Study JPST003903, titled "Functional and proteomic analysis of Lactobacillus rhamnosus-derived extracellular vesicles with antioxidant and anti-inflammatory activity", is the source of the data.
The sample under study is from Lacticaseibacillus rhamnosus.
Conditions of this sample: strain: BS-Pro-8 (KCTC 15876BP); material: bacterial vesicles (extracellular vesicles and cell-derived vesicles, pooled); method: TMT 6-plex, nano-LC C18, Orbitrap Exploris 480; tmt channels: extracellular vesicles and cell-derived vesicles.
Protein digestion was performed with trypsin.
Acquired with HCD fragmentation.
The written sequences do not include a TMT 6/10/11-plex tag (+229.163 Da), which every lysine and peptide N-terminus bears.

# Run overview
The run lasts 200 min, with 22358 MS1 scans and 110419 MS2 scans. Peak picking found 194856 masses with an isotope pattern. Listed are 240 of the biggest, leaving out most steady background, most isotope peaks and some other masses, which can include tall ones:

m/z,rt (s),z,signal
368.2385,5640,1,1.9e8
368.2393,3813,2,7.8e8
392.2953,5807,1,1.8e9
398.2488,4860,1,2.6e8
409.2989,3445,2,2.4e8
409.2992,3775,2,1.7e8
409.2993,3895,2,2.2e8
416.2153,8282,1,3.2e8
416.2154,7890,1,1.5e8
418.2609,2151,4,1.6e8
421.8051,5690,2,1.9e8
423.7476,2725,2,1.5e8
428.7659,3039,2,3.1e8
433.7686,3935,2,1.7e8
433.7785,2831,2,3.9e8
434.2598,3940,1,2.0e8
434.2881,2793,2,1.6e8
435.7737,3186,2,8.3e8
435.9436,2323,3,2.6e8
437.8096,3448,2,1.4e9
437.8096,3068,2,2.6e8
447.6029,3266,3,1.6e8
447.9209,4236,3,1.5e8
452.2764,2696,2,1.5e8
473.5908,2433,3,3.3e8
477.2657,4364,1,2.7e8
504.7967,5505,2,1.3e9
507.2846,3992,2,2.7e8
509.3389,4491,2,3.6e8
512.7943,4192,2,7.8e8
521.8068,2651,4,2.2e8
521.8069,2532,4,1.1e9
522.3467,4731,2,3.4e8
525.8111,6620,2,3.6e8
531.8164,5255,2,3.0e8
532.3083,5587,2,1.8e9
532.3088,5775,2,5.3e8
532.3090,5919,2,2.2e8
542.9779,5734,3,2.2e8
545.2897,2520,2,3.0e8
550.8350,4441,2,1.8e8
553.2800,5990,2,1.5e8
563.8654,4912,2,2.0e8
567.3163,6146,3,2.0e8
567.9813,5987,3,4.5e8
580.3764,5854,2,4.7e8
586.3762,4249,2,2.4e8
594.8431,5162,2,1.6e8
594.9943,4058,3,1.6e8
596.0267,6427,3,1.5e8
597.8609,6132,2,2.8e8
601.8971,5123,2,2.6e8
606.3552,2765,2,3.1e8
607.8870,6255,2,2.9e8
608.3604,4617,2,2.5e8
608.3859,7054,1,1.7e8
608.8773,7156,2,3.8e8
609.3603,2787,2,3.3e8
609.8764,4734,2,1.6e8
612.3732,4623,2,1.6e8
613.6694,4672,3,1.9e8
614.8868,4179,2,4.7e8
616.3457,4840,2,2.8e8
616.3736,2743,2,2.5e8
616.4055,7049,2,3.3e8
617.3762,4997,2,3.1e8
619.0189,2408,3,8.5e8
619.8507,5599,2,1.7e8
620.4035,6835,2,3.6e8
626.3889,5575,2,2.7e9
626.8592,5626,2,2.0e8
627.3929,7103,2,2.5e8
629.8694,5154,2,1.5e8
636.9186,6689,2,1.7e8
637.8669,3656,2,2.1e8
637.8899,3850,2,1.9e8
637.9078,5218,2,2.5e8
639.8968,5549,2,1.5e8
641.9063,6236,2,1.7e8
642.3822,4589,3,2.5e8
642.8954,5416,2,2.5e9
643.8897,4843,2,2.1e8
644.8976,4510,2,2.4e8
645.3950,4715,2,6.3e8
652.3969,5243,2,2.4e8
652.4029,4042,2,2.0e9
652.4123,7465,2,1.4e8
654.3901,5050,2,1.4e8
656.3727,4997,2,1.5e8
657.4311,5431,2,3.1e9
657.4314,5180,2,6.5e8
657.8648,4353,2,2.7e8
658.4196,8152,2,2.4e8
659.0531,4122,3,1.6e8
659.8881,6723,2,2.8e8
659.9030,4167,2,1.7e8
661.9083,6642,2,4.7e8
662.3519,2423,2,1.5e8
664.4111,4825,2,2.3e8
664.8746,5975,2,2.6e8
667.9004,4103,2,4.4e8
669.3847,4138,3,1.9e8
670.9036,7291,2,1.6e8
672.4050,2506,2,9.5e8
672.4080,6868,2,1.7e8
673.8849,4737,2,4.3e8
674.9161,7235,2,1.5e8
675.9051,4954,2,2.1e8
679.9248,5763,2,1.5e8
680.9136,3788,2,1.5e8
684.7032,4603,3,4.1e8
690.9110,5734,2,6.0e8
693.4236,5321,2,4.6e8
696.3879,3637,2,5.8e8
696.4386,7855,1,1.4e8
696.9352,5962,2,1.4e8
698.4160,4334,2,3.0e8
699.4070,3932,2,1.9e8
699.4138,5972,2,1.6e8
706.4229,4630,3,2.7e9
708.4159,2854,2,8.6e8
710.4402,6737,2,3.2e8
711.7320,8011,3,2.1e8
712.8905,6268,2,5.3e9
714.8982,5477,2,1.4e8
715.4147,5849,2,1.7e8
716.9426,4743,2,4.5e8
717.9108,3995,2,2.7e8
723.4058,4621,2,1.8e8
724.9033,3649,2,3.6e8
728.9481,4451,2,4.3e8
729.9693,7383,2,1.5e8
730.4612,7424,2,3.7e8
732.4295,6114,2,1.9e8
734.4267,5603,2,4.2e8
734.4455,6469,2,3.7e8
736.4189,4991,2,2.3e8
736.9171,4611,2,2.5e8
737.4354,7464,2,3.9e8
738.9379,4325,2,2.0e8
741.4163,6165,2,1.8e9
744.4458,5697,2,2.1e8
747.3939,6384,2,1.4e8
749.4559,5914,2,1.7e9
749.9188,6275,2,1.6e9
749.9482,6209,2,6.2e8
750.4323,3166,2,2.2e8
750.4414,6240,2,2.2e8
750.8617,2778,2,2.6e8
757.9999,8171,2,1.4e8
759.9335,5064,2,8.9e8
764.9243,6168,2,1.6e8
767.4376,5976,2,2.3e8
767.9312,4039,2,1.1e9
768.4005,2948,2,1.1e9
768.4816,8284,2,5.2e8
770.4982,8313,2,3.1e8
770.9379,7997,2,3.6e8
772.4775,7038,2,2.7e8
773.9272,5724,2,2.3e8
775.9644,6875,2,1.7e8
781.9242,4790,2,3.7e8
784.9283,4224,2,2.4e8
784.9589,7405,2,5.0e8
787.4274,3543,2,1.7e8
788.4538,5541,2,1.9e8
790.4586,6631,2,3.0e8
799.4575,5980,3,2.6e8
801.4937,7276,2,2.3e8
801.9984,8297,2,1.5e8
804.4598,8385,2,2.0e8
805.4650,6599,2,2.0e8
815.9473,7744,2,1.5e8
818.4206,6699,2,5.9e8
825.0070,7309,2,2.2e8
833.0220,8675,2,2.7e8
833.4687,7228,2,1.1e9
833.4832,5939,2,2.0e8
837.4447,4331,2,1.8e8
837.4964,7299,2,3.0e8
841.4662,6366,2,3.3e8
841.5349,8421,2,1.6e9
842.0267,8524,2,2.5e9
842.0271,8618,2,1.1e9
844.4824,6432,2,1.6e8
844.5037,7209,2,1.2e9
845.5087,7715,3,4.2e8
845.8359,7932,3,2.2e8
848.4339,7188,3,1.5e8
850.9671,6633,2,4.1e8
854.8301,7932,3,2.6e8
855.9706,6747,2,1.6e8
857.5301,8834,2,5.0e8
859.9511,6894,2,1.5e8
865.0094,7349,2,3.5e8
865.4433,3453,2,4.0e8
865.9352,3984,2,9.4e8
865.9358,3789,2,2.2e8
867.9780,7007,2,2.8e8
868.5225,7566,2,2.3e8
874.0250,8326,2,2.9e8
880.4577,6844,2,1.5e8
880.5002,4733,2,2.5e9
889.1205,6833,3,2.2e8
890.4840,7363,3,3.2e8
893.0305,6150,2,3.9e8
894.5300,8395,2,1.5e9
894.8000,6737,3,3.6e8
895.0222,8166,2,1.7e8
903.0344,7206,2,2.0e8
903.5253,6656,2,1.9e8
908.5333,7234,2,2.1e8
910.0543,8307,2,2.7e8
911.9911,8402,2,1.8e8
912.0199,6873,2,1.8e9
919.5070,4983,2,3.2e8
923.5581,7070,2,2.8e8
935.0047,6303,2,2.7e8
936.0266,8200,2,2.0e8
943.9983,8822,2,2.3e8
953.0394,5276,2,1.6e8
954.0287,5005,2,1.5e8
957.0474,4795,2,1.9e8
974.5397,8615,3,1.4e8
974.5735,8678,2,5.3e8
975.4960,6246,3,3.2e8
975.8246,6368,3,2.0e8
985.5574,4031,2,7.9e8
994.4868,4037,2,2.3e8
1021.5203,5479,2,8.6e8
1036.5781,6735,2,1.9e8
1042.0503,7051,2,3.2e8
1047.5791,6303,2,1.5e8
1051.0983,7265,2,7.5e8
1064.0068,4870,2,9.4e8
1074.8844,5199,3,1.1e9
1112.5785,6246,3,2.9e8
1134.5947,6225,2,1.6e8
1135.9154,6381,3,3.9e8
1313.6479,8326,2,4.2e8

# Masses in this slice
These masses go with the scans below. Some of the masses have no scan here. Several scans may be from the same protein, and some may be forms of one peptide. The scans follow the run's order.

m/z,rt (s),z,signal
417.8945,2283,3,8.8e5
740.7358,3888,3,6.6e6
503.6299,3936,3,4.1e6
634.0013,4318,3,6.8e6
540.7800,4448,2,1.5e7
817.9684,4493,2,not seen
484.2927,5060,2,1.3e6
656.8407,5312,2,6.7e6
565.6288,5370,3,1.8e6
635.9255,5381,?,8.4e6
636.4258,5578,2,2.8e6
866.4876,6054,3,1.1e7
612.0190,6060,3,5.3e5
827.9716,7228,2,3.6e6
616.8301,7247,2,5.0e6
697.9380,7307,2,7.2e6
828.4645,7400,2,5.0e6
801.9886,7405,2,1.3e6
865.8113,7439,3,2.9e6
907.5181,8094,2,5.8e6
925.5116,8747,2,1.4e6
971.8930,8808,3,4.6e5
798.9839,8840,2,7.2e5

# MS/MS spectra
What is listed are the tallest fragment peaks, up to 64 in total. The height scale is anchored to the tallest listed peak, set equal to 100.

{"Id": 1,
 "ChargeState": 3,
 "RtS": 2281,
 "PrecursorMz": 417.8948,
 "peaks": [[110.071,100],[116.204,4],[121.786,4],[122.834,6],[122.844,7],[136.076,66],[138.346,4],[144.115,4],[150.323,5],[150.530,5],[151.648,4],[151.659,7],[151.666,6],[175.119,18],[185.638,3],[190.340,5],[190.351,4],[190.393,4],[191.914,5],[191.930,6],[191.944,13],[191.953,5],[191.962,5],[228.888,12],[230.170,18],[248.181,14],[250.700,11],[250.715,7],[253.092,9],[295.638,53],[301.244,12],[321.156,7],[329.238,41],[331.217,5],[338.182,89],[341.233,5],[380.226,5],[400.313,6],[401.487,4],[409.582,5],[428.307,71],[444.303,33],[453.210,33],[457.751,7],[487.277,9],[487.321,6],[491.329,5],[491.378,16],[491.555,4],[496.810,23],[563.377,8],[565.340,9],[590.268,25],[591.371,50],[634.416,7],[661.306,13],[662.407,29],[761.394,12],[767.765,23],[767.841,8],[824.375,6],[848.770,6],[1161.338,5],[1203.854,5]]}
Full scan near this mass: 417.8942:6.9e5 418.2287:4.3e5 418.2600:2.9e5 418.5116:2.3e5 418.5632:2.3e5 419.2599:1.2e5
Suggested sequence: VVYAHDYR
Conf.: 99%
Not ruled out: none
Protein: CMP deaminase (BWR10_07135, A0A5P5ZBZ2)
Annotated peaks: imm. H 110.07, imm. Y 136.08, y1 175.12, whole tag 230.17, int. HD 253.09, y4²⁺ 295.64, a1 301.24, y2-NH3 321.16, b1 329.24, y2 338.18, a2 400.31, b2 428.31, y3 453.21, b6²⁺ 457.75, a3 563.38, y4 590.27, b3 591.37, a4 634.42, y5 661.31, b4 662.41, y6 824.38

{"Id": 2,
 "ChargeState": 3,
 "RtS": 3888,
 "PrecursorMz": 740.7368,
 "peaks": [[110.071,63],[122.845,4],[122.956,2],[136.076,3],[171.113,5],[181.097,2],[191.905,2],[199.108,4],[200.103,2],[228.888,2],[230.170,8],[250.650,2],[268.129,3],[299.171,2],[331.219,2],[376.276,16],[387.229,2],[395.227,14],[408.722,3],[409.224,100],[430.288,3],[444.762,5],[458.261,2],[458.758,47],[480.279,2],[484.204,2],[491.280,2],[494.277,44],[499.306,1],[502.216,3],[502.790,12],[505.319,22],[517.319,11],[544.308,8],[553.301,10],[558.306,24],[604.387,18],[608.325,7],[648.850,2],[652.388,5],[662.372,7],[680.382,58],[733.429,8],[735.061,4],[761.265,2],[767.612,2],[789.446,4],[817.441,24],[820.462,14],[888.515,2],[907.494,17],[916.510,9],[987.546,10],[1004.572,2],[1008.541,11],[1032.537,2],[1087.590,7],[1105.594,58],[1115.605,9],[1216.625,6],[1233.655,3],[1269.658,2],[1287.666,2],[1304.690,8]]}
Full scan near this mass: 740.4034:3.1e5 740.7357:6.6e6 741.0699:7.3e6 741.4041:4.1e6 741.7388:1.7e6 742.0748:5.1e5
Suggested sequence: TVSYHVAQPTSSEVEK
Conf.: 99%
Not ruled out: none
Protein: GntR family transcriptional regulator (BWR10_08855, A0A0E3CNJ0)
Annotated peaks: imm. H 110.07, imm. Y 136.08, int. VA 171.11, int. PT-H2O 181.10, int. PT 199.11, int. AQ 200.10, whole tag 230.17, int. VAQ 299.17, b1 331.22, y1 376.28, b5²⁺ 409.22, b2 430.29, b6²⁺ 458.76, b7²⁺ 494.28, b3-H2O 499.31, int. PTSSE 502.22, y2 505.32, b3 517.32, y8²⁺ 553.30, b8²⁺ 558.31, y3 604.39, y9-H2O²⁺ 608.33, b10-NH3²⁺ 648.85, a4 652.39, b4-H2O 662.37, b4 680.38, y4 733.43, parent-NH3³⁺ 735.06, a5 789.45, b5 817.44, y5 820.46, a6 888.52, y6 907.49, b6 916.51, b7 987.55, y7 1008.54, y8-H2O 1087.59, y8 1105.59, b8 1115.61, y9-NH3 1216.63, y9 1233.66, y10-NH3 1287.67, y10 1304.69

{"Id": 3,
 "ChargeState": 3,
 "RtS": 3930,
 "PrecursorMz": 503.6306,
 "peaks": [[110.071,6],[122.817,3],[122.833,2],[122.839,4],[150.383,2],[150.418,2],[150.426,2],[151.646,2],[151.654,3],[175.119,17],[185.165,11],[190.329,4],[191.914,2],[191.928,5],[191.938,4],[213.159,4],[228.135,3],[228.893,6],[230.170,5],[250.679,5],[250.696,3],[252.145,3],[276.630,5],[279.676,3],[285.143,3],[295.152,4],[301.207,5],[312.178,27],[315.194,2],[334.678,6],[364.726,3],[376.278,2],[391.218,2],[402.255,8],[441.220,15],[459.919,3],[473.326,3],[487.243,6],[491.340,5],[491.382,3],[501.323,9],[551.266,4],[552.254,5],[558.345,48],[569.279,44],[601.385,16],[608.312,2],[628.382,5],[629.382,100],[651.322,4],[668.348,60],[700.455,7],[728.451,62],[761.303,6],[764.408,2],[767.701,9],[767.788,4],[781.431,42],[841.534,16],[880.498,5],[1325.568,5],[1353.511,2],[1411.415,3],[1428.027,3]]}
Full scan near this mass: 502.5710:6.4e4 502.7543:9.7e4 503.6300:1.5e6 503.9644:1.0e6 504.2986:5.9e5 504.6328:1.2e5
Suggested sequence: ATVGAVLVQEHR
Conf.: 99%
Not ruled out: none
Protein: CMP deaminase (BWR10_07135, A0A5P5ZBZ2)
Annotated peaks: imm. H 110.07, y1 175.12, int. VL-CO 185.17, int. VL 213.16, int. VQ 228.14, whole tag 230.17, y4-NH3²⁺ 276.63, y4²⁺ 285.14, y2-NH3 295.15, b1 301.21, y2 312.18, y5²⁺ 334.68, y6²⁺ 391.22, b2 402.26, y3 441.22, a3 473.33, b3 501.32, y4-H2O 551.27, y4-NH3 552.25, b4 558.35, y4 569.28, a5 601.39, b5 629.38, y5-NH3 651.32, y5 668.35, a6 700.46, b6 728.45, y6-NH3 764.41, y6 781.43, b7 841.53, y7 880.50

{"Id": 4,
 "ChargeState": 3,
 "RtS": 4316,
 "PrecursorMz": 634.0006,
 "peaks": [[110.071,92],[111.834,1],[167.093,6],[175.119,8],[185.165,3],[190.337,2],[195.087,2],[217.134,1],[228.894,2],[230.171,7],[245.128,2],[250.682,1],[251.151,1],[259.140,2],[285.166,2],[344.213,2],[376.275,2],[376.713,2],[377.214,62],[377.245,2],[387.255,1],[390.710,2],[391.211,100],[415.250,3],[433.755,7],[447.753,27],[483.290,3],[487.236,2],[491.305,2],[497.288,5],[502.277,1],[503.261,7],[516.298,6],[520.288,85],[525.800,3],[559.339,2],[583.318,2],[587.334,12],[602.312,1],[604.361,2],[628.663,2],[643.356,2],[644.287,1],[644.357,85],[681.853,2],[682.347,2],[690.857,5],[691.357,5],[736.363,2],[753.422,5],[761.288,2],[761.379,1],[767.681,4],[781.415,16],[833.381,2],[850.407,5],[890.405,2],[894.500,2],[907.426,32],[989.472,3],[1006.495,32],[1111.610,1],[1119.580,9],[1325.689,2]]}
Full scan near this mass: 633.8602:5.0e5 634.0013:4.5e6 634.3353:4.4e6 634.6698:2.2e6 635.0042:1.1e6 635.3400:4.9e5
Suggested sequence: NATAGHLVGNTDPFTR
Conf.: 99%
Not ruled out: none
Protein: YbhB/YbcL family Raf kinase inhibitor-like protein (BWR10_12680, A0AAP8IYI2)
Annotated peaks: imm. H 110.07, int. GH-CO 167.09, y1 175.12, int. GH 195.09, int. PF-CO 217.13, whole tag 230.17, int. PF 245.13, int. HL 251.15, y2-NH3 259.14, b1 344.21, a2 387.26, b6²⁺ 391.21, b2 415.25, b7²⁺ 447.75, b8²⁺ 497.29, y4-H2O 502.28, y4-NH3 503.26, b3 516.30, y4 520.29, b9²⁺ 525.80, a4 559.34, b4 587.33, b5 644.36, b12-H2O²⁺ 681.85, b12-NH3²⁺ 682.35, b12²⁺ 690.86, b12²⁺ M+1 691.36, y6 736.36, a6 753.42, b6 781.42, y7-NH3 833.38, y7 850.41, y8-NH3 890.41, b7 894.50, y8 907.43, y9-NH3 989.47, y9 1006.50, y10 1119.58

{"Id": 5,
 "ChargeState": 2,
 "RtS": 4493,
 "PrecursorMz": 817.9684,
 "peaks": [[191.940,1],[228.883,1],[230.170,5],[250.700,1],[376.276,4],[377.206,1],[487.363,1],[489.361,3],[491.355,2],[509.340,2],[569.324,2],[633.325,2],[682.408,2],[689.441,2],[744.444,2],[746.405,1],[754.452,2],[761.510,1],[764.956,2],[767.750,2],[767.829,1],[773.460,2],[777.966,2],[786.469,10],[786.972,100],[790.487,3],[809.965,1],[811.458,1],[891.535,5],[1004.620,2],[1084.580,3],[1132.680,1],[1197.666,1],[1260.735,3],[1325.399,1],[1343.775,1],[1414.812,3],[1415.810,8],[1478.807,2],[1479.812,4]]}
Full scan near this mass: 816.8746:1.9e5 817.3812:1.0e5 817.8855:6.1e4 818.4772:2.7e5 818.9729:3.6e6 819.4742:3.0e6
Suggested sequence: QM(ox)VDRAAELK
Conf.: 55%
Not ruled out: none
Protein: Transposase (HWN39_10640, A0A7Y7QHQ5), if the peptide is right
Annotated peaks: whole tag 230.17, y1 376.28, y2 489.36, y4 689.44, b5-CH4SO 811.46

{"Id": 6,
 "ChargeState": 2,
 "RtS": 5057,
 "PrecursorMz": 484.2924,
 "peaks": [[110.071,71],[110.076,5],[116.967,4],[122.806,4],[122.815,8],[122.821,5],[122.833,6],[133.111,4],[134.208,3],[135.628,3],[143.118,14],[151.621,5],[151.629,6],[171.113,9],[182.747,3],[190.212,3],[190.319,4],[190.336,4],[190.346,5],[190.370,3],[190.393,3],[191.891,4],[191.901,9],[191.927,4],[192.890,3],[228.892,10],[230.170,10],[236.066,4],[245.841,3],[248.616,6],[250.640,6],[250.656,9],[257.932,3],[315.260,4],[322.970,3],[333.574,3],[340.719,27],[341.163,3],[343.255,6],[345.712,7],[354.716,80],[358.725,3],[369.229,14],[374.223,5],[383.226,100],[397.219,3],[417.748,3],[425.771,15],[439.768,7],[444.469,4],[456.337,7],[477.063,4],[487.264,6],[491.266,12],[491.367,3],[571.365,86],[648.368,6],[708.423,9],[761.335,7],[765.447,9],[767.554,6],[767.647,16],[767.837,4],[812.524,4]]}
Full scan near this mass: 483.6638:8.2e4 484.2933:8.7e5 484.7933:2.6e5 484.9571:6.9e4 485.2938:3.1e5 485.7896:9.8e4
Suggested sequence: ILDHGLA
Conf.: 30%
Not ruled out: LIDHGIA (30%)
Protein: Fructosamine kinase (BWR10_14025, A0AAX0JZ23), if the peptide is right
Annotated peaks under the best match: imm. H 110.07, int. GL-CO 143.12, int. GL 171.11, whole tag 230.17, a1 315.26, b1 343.26, b4-H2O²⁺ 345.71, b4²⁺ 354.72, b5-H2O²⁺ 374.22, b5²⁺ 383.23, y4 397.22, b6²⁺ 439.77, b2 456.34, b3 571.37, b4 708.42, b5 765.45

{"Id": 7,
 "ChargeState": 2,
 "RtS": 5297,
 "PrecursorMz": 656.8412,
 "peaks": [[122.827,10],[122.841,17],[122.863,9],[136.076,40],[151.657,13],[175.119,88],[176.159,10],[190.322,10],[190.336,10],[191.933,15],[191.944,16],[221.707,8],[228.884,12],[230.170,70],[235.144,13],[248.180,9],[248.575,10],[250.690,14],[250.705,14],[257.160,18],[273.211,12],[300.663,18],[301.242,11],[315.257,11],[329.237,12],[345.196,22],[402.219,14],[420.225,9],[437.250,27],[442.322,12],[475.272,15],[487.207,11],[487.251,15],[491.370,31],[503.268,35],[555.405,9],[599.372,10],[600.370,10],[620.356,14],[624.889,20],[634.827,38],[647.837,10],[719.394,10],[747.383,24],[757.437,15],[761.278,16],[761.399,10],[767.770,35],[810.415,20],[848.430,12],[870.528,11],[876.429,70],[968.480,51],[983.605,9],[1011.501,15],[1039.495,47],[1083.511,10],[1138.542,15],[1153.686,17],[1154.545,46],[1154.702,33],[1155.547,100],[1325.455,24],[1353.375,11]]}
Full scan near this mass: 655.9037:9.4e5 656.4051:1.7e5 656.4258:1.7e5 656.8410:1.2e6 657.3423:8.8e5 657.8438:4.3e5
Suggested sequence: DGTPFEYVR
Conf.: 99%
Not ruled out: none
Protein: GntR family transcriptional regulator (BWR10_08855, A0A0E3CNJ0)
Annotated peaks: imm. Y 136.08, y1 175.12, whole tag 230.17, y2-NH3 257.16, b1 345.20, b2 402.22, y3-NH3 420.23, y3 437.25, a3 475.27, b3 503.27, parent-H2O²⁺ 647.84, a5 719.39, b5 747.38, y6 810.42, a6 848.43, b6 876.43, y8 968.48, a7 1011.50, b7 1039.50, b8 1138.54

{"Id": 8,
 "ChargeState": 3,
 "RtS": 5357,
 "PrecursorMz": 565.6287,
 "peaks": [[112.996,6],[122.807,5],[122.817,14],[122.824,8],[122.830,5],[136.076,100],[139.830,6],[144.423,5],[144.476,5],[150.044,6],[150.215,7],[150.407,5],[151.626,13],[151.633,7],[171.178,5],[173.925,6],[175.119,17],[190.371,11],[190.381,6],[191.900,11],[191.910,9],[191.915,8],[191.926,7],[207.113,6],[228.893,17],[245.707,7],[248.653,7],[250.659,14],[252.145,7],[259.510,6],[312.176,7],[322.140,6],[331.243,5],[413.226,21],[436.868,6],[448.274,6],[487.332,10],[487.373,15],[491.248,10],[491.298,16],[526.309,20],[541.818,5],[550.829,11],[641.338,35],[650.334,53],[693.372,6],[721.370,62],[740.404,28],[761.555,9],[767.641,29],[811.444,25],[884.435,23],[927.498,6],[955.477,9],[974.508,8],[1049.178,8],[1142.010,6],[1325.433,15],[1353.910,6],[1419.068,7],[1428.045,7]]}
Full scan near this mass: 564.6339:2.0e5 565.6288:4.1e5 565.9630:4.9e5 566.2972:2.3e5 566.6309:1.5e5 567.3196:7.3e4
Suggested sequence: AFSDAYAVDITHR
Conf.: 99%
Not ruled out: none
Protein: RNase adapter RapZ (rapZ, A0A0E3CPY8)
Annotated peaks: imm. Y 136.08, y1 175.12, y3²⁺ 207.11, y2 312.18, y3 413.23, b2 448.27, y4 526.31, y5 641.34, b4 650.33, a5 693.37, b5 721.37, y6 740.40, y7 811.44, b6 884.44, b7 955.48, y8 974.51

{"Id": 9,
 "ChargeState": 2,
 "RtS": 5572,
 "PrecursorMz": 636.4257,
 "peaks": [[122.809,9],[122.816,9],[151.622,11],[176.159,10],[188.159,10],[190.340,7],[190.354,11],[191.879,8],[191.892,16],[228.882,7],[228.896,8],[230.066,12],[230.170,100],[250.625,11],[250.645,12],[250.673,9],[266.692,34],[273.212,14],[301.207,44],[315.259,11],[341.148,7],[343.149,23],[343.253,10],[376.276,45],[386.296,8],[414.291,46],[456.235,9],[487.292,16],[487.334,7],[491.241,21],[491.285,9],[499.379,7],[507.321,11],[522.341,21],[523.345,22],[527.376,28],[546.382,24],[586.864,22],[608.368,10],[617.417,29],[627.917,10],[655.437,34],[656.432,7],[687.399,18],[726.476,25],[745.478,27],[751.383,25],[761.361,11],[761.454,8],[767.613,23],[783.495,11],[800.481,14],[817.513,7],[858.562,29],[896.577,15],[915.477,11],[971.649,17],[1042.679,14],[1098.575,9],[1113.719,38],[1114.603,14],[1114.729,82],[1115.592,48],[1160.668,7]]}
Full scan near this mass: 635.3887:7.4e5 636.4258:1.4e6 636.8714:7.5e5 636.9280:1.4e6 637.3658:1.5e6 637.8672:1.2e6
Suggested sequence: ALIQAGIK
Conf.: 99%
Not ruled out: none
Protein: CMP deaminase (BWR10_07135, A0A5P5ZBZ2)
Annotated peaks: whole tag 230.17, a1 273.21, b1 301.21, y1 376.28, a2 386.30, b2 414.29, a3 499.38, b3 527.38, y3 546.38, y4 617.42, parent-NH3²⁺ 627.92, b4 655.44, b5 726.48, y5 745.48, b6 783.50, y6 858.56, b7 896.58, y7 971.65

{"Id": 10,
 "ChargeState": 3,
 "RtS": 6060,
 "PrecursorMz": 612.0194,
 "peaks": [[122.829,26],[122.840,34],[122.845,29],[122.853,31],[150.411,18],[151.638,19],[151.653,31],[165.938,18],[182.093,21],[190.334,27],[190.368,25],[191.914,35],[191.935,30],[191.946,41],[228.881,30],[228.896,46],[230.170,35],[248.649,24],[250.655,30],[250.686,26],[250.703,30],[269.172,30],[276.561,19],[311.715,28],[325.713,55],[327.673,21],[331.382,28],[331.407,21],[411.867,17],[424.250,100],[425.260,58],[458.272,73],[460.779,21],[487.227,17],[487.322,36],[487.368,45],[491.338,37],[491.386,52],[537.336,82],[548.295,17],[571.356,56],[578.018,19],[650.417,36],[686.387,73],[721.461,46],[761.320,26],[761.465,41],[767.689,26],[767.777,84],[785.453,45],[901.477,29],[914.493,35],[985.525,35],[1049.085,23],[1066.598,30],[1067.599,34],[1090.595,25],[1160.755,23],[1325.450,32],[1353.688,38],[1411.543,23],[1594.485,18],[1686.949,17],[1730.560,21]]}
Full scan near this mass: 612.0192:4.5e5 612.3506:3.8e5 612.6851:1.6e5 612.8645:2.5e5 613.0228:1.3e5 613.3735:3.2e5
Suggested sequence: GHILAQAEVDLPSRV
Conf.: 99%
Not ruled out: none
Protein: YbhB/YbcL family Raf kinase inhibitor-like protein (BWR10_12680, A0AAP8IYI2)
Annotated peaks: whole tag 230.17, b3²⁺ 269.17, b4²⁺ 325.71, b2 424.25, b6²⁺ 425.26, y4 458.27, b7²⁺ 460.78, b3 537.34, y10-H2O²⁺ 548.30, y5 571.36, b4 650.42, y6 686.39, b5 721.46, y7 785.45, y8 914.49, y9 985.53

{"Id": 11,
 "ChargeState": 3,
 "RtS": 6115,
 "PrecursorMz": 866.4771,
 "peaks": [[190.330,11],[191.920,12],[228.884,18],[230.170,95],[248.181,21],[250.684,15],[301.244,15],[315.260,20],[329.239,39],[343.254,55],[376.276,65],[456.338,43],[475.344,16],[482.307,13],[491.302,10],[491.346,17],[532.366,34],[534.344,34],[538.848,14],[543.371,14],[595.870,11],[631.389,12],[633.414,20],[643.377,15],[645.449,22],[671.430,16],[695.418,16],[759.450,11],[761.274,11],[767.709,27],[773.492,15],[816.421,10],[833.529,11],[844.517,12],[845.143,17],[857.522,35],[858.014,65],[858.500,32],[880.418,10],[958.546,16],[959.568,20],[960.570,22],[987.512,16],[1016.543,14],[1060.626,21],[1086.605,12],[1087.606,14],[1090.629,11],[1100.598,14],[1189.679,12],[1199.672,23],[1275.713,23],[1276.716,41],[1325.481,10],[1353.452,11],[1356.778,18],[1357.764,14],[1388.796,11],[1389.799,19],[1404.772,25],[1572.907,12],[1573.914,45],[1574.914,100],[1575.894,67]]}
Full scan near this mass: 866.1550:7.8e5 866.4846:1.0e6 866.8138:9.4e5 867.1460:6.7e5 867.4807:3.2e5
Suggested sequence: KGGYVLGGAQQTVSAM(ox)LASER
Conf.: 90%
Not ruled out: none
Protein: GntR family transcriptional regulator (BWR10_08855, A0A0E3CNJ0)
Annotated peaks: whole tag 230.17, b5²⁺ 482.31, b6²⁺ 538.85, b8²⁺ 595.87, b9²⁺ 631.39, b10²⁺ 695.42, b11²⁺ 759.45, y8-CH4SO 816.42, parent-CH4SO³⁺ 845.14, y8 880.42, y10-CH4SO 1016.54
Likely co-fragmented peptide: LISQTGEQLGVK (2+, m/z 866.03): y1 376.28, b2 456.34, y2 475.34, y3 532.37, b3 543.37, y4 645.45, b4 671.43, b7 958.55, y7 959.57, y8 1060.63, b8 1086.61, y10 1275.71, y11 1388.80

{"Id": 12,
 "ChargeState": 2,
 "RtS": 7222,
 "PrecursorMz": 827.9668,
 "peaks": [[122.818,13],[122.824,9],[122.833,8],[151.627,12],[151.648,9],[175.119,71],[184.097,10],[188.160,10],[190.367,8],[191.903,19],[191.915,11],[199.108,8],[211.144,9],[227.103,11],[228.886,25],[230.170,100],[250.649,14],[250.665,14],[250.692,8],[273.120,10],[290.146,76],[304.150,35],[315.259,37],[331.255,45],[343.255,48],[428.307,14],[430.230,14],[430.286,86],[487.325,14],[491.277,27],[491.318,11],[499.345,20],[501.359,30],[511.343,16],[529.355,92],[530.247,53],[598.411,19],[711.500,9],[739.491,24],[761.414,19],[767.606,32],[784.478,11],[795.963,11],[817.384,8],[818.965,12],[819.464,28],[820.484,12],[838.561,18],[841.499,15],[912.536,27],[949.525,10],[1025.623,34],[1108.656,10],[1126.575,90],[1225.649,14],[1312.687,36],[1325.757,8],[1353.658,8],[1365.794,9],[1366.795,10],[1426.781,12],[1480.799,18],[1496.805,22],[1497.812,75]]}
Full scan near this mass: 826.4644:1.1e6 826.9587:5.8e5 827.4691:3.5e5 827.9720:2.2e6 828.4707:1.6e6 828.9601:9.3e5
Suggested sequence: LSVPLVNGQLDDR
Conf.: 99%
Not ruled out: none
Protein: YbhB/YbcL family Raf kinase inhibitor-like protein (BWR10_12680, A0AAP8IYI2)
Annotated peaks: y1 175.12, int. PL 211.14, whole tag 230.17, y2-NH3 273.12, y2 290.15, a1 315.26, b1 343.26, b2 430.29, a3 501.36, b3-H2O 511.34, b3 529.36, a5 711.50, b5 739.49, y7 817.38, parent-H2O²⁺ 818.97, parent-NH3²⁺ 819.46, b6 838.56, y11 1225.65, y12 1312.69, b11 1365.79, b11 M+1 1366.80

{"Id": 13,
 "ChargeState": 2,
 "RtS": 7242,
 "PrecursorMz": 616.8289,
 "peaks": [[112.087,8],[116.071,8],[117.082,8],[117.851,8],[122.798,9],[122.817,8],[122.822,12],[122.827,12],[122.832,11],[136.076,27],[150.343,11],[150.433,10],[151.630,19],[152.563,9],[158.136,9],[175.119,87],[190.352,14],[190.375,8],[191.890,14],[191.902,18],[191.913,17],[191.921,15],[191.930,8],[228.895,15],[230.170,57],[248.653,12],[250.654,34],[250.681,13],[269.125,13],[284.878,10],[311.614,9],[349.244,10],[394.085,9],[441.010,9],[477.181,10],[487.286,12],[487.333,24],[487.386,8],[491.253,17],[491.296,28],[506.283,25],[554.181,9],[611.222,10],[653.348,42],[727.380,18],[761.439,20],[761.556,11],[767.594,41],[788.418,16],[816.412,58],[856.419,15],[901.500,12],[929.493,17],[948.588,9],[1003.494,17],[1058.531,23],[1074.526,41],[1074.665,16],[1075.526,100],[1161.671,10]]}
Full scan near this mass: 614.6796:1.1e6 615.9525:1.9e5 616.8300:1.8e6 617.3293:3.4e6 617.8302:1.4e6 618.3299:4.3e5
Suggested sequence: FEFYLER
Conf.: 85%
Not ruled out: none
Protein: GntR family transcriptional regulator (BWR10_08855, A0A0E3CNJ0)
Annotated peaks: imm. R-NH3 112.09, imm. Y 136.08, y1 175.12, whole tag 230.17, a1 349.24, b2 506.28, b3 653.35, y5 727.38, a4 788.42, b4 816.41, y6 856.42, a5 901.50, b5 929.49, b6 1058.53

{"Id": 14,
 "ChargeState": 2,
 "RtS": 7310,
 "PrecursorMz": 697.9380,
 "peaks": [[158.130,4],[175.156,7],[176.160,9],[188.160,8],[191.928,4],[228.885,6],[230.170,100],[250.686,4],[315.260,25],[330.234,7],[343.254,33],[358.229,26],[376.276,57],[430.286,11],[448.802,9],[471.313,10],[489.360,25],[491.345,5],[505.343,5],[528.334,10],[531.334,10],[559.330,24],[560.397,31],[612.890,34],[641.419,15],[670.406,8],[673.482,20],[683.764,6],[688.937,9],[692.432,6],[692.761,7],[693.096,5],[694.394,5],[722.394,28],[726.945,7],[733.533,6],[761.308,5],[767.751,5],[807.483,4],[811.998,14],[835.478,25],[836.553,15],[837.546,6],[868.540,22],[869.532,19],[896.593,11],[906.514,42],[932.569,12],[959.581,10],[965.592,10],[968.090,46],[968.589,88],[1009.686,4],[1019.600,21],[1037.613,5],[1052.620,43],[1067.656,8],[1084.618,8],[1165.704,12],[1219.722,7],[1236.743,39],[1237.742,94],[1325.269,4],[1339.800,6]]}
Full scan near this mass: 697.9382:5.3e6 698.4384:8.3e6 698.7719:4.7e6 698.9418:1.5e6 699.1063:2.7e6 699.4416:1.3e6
Suggested sequence: ISEYLAIK
Conf.: 99%
Not ruled out: none
Protein: GntR family transcriptional regulator (BWR10_08855, A0A0E3CNJ0)
Annotated peaks: whole tag 230.17, a1 315.26, b1 343.25, y1 376.28, b2 430.29, y2 489.36, a3 531.33, b3 559.33, y3 560.40, y4 673.48, parent-H2O²⁺ 688.94, a4 694.39, b4 722.39, a5 807.48, b5 835.48, y5 836.55, b6 906.51, y6 965.59, b7 1019.60, y7 1052.62
Likely co-fragmented peptide: QLGILDTNIYKK (3+, m/z 698.44): b2 471.31, b3 528.33, b4 641.42, y2 733.53, b6 869.53, y3 896.59, y4 1009.69, b8 1084.62, y7 1339.80

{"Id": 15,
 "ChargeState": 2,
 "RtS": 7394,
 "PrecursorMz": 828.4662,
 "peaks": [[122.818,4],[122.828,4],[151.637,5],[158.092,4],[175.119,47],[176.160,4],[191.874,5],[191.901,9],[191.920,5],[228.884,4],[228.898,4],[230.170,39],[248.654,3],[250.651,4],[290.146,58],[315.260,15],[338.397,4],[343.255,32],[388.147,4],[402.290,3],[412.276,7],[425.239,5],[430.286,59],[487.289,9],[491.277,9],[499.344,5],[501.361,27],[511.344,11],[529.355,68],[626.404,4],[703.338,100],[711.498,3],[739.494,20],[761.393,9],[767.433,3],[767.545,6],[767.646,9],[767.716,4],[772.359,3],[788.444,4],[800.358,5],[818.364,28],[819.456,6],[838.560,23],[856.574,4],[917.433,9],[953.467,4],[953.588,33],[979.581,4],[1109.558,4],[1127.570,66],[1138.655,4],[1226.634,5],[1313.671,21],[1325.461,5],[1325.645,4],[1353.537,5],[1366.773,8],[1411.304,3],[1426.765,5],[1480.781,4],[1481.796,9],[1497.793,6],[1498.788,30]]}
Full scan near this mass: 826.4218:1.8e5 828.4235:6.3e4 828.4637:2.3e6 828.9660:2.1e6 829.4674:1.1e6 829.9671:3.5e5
Against scan 12, this peptide measures about 1.00 Da heavier. Recurring here: that scan's b1, b2, b3, b5, b6, y1 and y2. Moved by the same mass: scan 12's b11 to 1366.77, y7 to 818.36, y11 to 1226.63, y12 to 1313.67.
Suggested sequence: LSVPLVN(deam)GQLDDR
Conf.: 99%
Not ruled out: none
Protein: YbhB/YbcL family Raf kinase inhibitor-like protein (BWR10_12680, A0AAP8IYI2)
Annotated peaks: y1-NH3 158.09, y1 175.12, whole tag 230.17, y2 290.15, a1 315.26, b1 343.26, y3-NH3 388.15, a2 402.29, b2-H2O 412.28, int. PLVN(deam) 425.24, b2 430.29, a3 501.36, b3-H2O 511.34, b3 529.36, b4 626.40, y6 703.34, a5 711.50, b5 739.49, y7-H2O 800.36, y7 818.36, parent-H2O²⁺ 819.46, b6 838.56, y8 917.43, b7 953.59, y10-H2O 1109.56, y10 1127.57, y11 1226.63, y12 1313.67, b11 1366.77, b12 1481.80

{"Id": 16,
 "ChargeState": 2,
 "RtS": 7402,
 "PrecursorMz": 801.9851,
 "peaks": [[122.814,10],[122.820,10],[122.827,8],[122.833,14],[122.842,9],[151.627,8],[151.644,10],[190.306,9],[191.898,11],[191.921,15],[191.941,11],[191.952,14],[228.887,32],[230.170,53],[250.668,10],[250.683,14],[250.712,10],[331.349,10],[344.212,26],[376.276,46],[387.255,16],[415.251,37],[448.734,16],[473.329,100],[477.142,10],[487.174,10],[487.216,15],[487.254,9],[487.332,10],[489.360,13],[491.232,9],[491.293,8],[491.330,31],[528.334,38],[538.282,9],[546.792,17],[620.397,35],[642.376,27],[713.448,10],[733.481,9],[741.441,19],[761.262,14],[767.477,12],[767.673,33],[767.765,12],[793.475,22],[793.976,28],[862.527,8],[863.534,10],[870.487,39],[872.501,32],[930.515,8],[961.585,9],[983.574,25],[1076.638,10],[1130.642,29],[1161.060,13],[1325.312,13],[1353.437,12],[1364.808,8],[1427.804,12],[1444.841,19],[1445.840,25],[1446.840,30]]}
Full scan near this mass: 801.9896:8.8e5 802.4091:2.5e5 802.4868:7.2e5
Suggested sequence: unknown
Some peaks fit a peptide that may have been co-isolated: NALNVQIFPK (2+, m/z 801.49): y1 376.28, b2 415.25, y2 473.33, b3 528.33, y3 620.40, b4 642.38, y4 733.48, b5 741.44

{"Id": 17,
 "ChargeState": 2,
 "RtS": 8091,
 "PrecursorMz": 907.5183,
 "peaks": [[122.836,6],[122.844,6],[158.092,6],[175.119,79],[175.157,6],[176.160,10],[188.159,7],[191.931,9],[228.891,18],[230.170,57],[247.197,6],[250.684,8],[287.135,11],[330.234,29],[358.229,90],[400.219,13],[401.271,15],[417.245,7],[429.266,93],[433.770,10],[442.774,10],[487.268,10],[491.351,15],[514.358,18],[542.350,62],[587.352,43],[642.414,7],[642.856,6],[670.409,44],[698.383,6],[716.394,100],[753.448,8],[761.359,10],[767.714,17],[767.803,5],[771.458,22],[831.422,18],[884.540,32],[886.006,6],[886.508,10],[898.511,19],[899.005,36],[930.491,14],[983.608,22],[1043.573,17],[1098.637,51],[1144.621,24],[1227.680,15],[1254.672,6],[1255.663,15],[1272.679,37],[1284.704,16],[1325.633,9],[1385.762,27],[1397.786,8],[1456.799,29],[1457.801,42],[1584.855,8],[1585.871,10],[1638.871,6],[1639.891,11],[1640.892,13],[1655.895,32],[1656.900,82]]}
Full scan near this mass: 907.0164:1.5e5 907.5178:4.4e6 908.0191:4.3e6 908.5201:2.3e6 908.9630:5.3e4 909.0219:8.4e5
Suggested sequence: QAIQTLVDEGILER
Conf.: 99%
Not ruled out: none
Protein: GntR family transcriptional regulator (BWR10_08855, A0A0E3CNJ0)
Annotated peaks: y1-NH3 158.09, y1 175.12, whole tag 230.17, y2-NH3 287.14, a1 330.23, b1 358.23, y3-NH3 400.22, a2 401.27, y3 417.25, b2 429.27, a3 514.36, b3 542.35, y5 587.35, a4 642.41, b4 670.41, y6-H2O 698.38, y6 716.39, b5-H2O 753.45, b5 771.46, y7 831.42, b6 884.54, parent-H2O²⁺ 898.51, parent-NH3²⁺ 899.01, y8 930.49, b7 983.61, y9 1043.57, b8 1098.64, y10 1144.62, b9 1227.68, y11-H2O 1254.67, y11-NH3 1255.66, y11 1272.68, b10 1284.70, y12 1385.76, b11 1397.79, y13 1456.80, y13 M+1 1457.80

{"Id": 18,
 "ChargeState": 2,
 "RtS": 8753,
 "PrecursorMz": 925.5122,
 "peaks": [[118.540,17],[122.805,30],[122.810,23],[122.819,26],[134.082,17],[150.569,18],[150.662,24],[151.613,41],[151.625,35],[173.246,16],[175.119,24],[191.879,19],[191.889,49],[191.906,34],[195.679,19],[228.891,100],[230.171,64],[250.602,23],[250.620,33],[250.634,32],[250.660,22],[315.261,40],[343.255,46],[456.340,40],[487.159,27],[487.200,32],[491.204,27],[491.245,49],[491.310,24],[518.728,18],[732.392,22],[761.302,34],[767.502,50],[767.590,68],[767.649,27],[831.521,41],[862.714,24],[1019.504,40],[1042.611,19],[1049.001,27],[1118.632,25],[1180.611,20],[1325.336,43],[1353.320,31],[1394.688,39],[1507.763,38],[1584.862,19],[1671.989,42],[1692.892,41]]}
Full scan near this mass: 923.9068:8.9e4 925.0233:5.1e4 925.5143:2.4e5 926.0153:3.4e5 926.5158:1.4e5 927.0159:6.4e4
Suggested sequence: ILFLDATDEELVSR
Conf.: 90%
Not ruled out: none
Protein: RNase adapter RapZ (rapZ, A0A0E3CPY8)
Annotated peaks: y1 175.12, whole tag 230.17, a1 315.26, b1 343.26, b2 456.34, y6 732.39, b5 831.52, y9 1019.50, b8 1118.63, y12 1394.69, y13 1507.76

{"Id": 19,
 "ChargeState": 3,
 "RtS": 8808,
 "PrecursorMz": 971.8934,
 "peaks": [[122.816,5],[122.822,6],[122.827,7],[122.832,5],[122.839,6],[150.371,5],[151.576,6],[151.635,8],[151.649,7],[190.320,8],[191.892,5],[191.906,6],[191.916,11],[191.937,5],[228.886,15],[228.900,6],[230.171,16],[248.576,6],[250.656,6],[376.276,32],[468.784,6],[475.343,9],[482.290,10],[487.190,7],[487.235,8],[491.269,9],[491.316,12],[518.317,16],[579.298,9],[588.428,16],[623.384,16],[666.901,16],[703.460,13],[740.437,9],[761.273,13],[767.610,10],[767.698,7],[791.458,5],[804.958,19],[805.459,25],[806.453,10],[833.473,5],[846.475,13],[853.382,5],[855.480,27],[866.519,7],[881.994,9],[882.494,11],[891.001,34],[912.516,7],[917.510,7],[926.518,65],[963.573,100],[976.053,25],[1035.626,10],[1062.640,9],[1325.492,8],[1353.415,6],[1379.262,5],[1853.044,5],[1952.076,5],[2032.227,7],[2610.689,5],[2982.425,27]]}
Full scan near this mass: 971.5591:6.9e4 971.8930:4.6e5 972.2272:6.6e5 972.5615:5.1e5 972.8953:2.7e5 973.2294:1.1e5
Suggested sequence: YADKVPISFETAAVPYDLVK
Conf.: 99%
Not ruled out: none
Protein: GntR family transcriptional regulator (BWR10_08855, A0A0E3CNJ0)
Annotated peaks: whole tag 230.17, y1 376.28, b4²⁺ 468.78, y2 475.34, y6²⁺ 482.29, b5²⁺ 518.32, b3 579.30, y3 588.43, b7²⁺ 623.38, b8²⁺ 666.90, y4 703.46, b9²⁺ 740.44, b10²⁺ 804.96, b10²⁺ M+1 805.46, b11-H2O²⁺ 846.48, b11²⁺ 855.48, y5 866.52, b12-H2O²⁺ 881.99, b12-NH3²⁺ 882.49, b12²⁺ 891.00, b13-H2O²⁺ 917.51, b13²⁺ 926.52, y6 963.57, b14²⁺ 976.05, b5 1035.63, y7 1062.64

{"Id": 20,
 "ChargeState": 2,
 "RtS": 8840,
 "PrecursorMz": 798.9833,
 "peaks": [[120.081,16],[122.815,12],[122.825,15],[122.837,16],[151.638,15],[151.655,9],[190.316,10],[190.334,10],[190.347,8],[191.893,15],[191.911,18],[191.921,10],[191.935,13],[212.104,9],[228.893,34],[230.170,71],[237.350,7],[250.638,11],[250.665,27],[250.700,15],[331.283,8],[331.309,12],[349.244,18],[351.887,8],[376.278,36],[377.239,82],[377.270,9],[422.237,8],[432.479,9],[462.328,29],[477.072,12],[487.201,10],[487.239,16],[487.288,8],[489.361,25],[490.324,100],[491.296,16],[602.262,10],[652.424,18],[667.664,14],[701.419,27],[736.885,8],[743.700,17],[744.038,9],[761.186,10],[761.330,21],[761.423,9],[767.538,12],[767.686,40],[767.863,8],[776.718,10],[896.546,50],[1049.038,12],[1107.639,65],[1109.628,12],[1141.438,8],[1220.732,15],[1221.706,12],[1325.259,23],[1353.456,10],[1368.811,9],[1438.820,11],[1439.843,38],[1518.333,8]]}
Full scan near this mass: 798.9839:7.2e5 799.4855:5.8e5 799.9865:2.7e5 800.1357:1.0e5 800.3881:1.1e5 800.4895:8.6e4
Suggested sequence: FLPNPFYIK
Conf.: 99%
Not ruled out: none
Protein: RNase adapter RapZ (rapZ, A0A0E3CPY8)
Annotated peaks: imm. F 120.08, whole tag 230.17, a1 349.24, y1 376.28, b1 377.24, a2 462.33, y2 489.36, b2 490.32, y3 652.42, b4 701.42, y5 896.55, y7 1107.64, y8 1220.73

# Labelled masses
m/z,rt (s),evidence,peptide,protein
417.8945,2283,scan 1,VVYAHDYR,CMP deaminase (A0A5P5ZBZ2)
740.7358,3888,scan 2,TVSYHVAQPTSSEVEK,GntR family transcriptional regulator (A0A0E3CNJ0)
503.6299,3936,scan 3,ATVGAVLVQEHR,CMP deaminase (A0A5P5ZBZ2)
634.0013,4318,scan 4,NATAGHLVGNTDPFTR,YbhB/YbcL family Raf kinase inhibitor-like protein (A0AAP8IYI2)
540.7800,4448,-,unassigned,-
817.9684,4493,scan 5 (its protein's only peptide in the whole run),QM(ox)VDRAAELK (uncertain),"Transposase (A0A7Y7QHQ5), if the peptide is right (rests on one peptide)"
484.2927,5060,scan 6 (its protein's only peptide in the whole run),ILDHGLA (only a guess),"Fructosamine kinase (A0AAX0JZ23), if the peptide is right (rests on one peptide)"
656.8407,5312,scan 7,DGTPFEYVR,GntR family transcriptional regulator (A0A0E3CNJ0)
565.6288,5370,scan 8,AFSDAYAVDITHR,rapZ
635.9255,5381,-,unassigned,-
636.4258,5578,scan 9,ALIQAGIK,CMP deaminase (A0A5P5ZBZ2)
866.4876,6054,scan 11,KGGYVLGGAQQTVSAM(ox)LASER,GntR family transcriptional regulator (A0A0E3CNJ0)
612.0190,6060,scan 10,GHILAQAEVDLPSRV,YbhB/YbcL family Raf kinase inhibitor-like protein (A0AAP8IYI2)
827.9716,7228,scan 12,LSVPLVNGQLDDR,YbhB/YbcL family Raf kinase inhibitor-like protein (A0AAP8IYI2)
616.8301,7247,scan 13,FEFYLER,GntR family transcriptional regulator (A0A0E3CNJ0)
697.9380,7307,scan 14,ISEYLAIK,GntR family transcriptional regulator (A0A0E3CNJ0)
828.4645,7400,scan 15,LSVPLVN(deam)GQLDDR,YbhB/YbcL family Raf kinase inhibitor-like protein (A0AAP8IYI2)
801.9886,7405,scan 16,unassigned,-
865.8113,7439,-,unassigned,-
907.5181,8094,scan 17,QAIQTLVDEGILER,GntR family transcriptional regulator (A0A0E3CNJ0)
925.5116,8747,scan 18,ILFLDATDEELVSR,rapZ
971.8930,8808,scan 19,YADKVPISFETAAVPYDLVK,GntR family transcriptional regulator (A0A0E3CNJ0)
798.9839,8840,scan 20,FLPNPFYIK,rapZ

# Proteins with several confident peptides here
- Scans 1, 3 and 9: 3 peptides of CMP deaminase (BWR10_07135, A0A5P5ZBZ2). These scans cover residues 37-48, 115-122 and 124-131 of its 154 residues.
- Scans 2, 7, 11, 13, 14, 17 and 19: 7 peptides of GntR family transcriptional regulator (BWR10_08855, A0A0E3CNJ0). These scans cover residues 47-60, 98-113, 130-149, 167-195, 211-219 and 227-233 of its 233 residues.
- Scans 4, 10, 12 and 15: 3 peptides of YbhB/YbcL family Raf kinase inhibitor-like protein (BWR10_12680, A0AAP8IYI2). These scans cover residues 3-15, 97-112 and 155-169 of its 169 residues.
- Scans 8, 18 and 20: 3 peptides of RNase adapter RapZ (rapZ, A0A0E3CPY8). These scans cover residues 89-102, 192-200 and 271-283 of its 295 residues.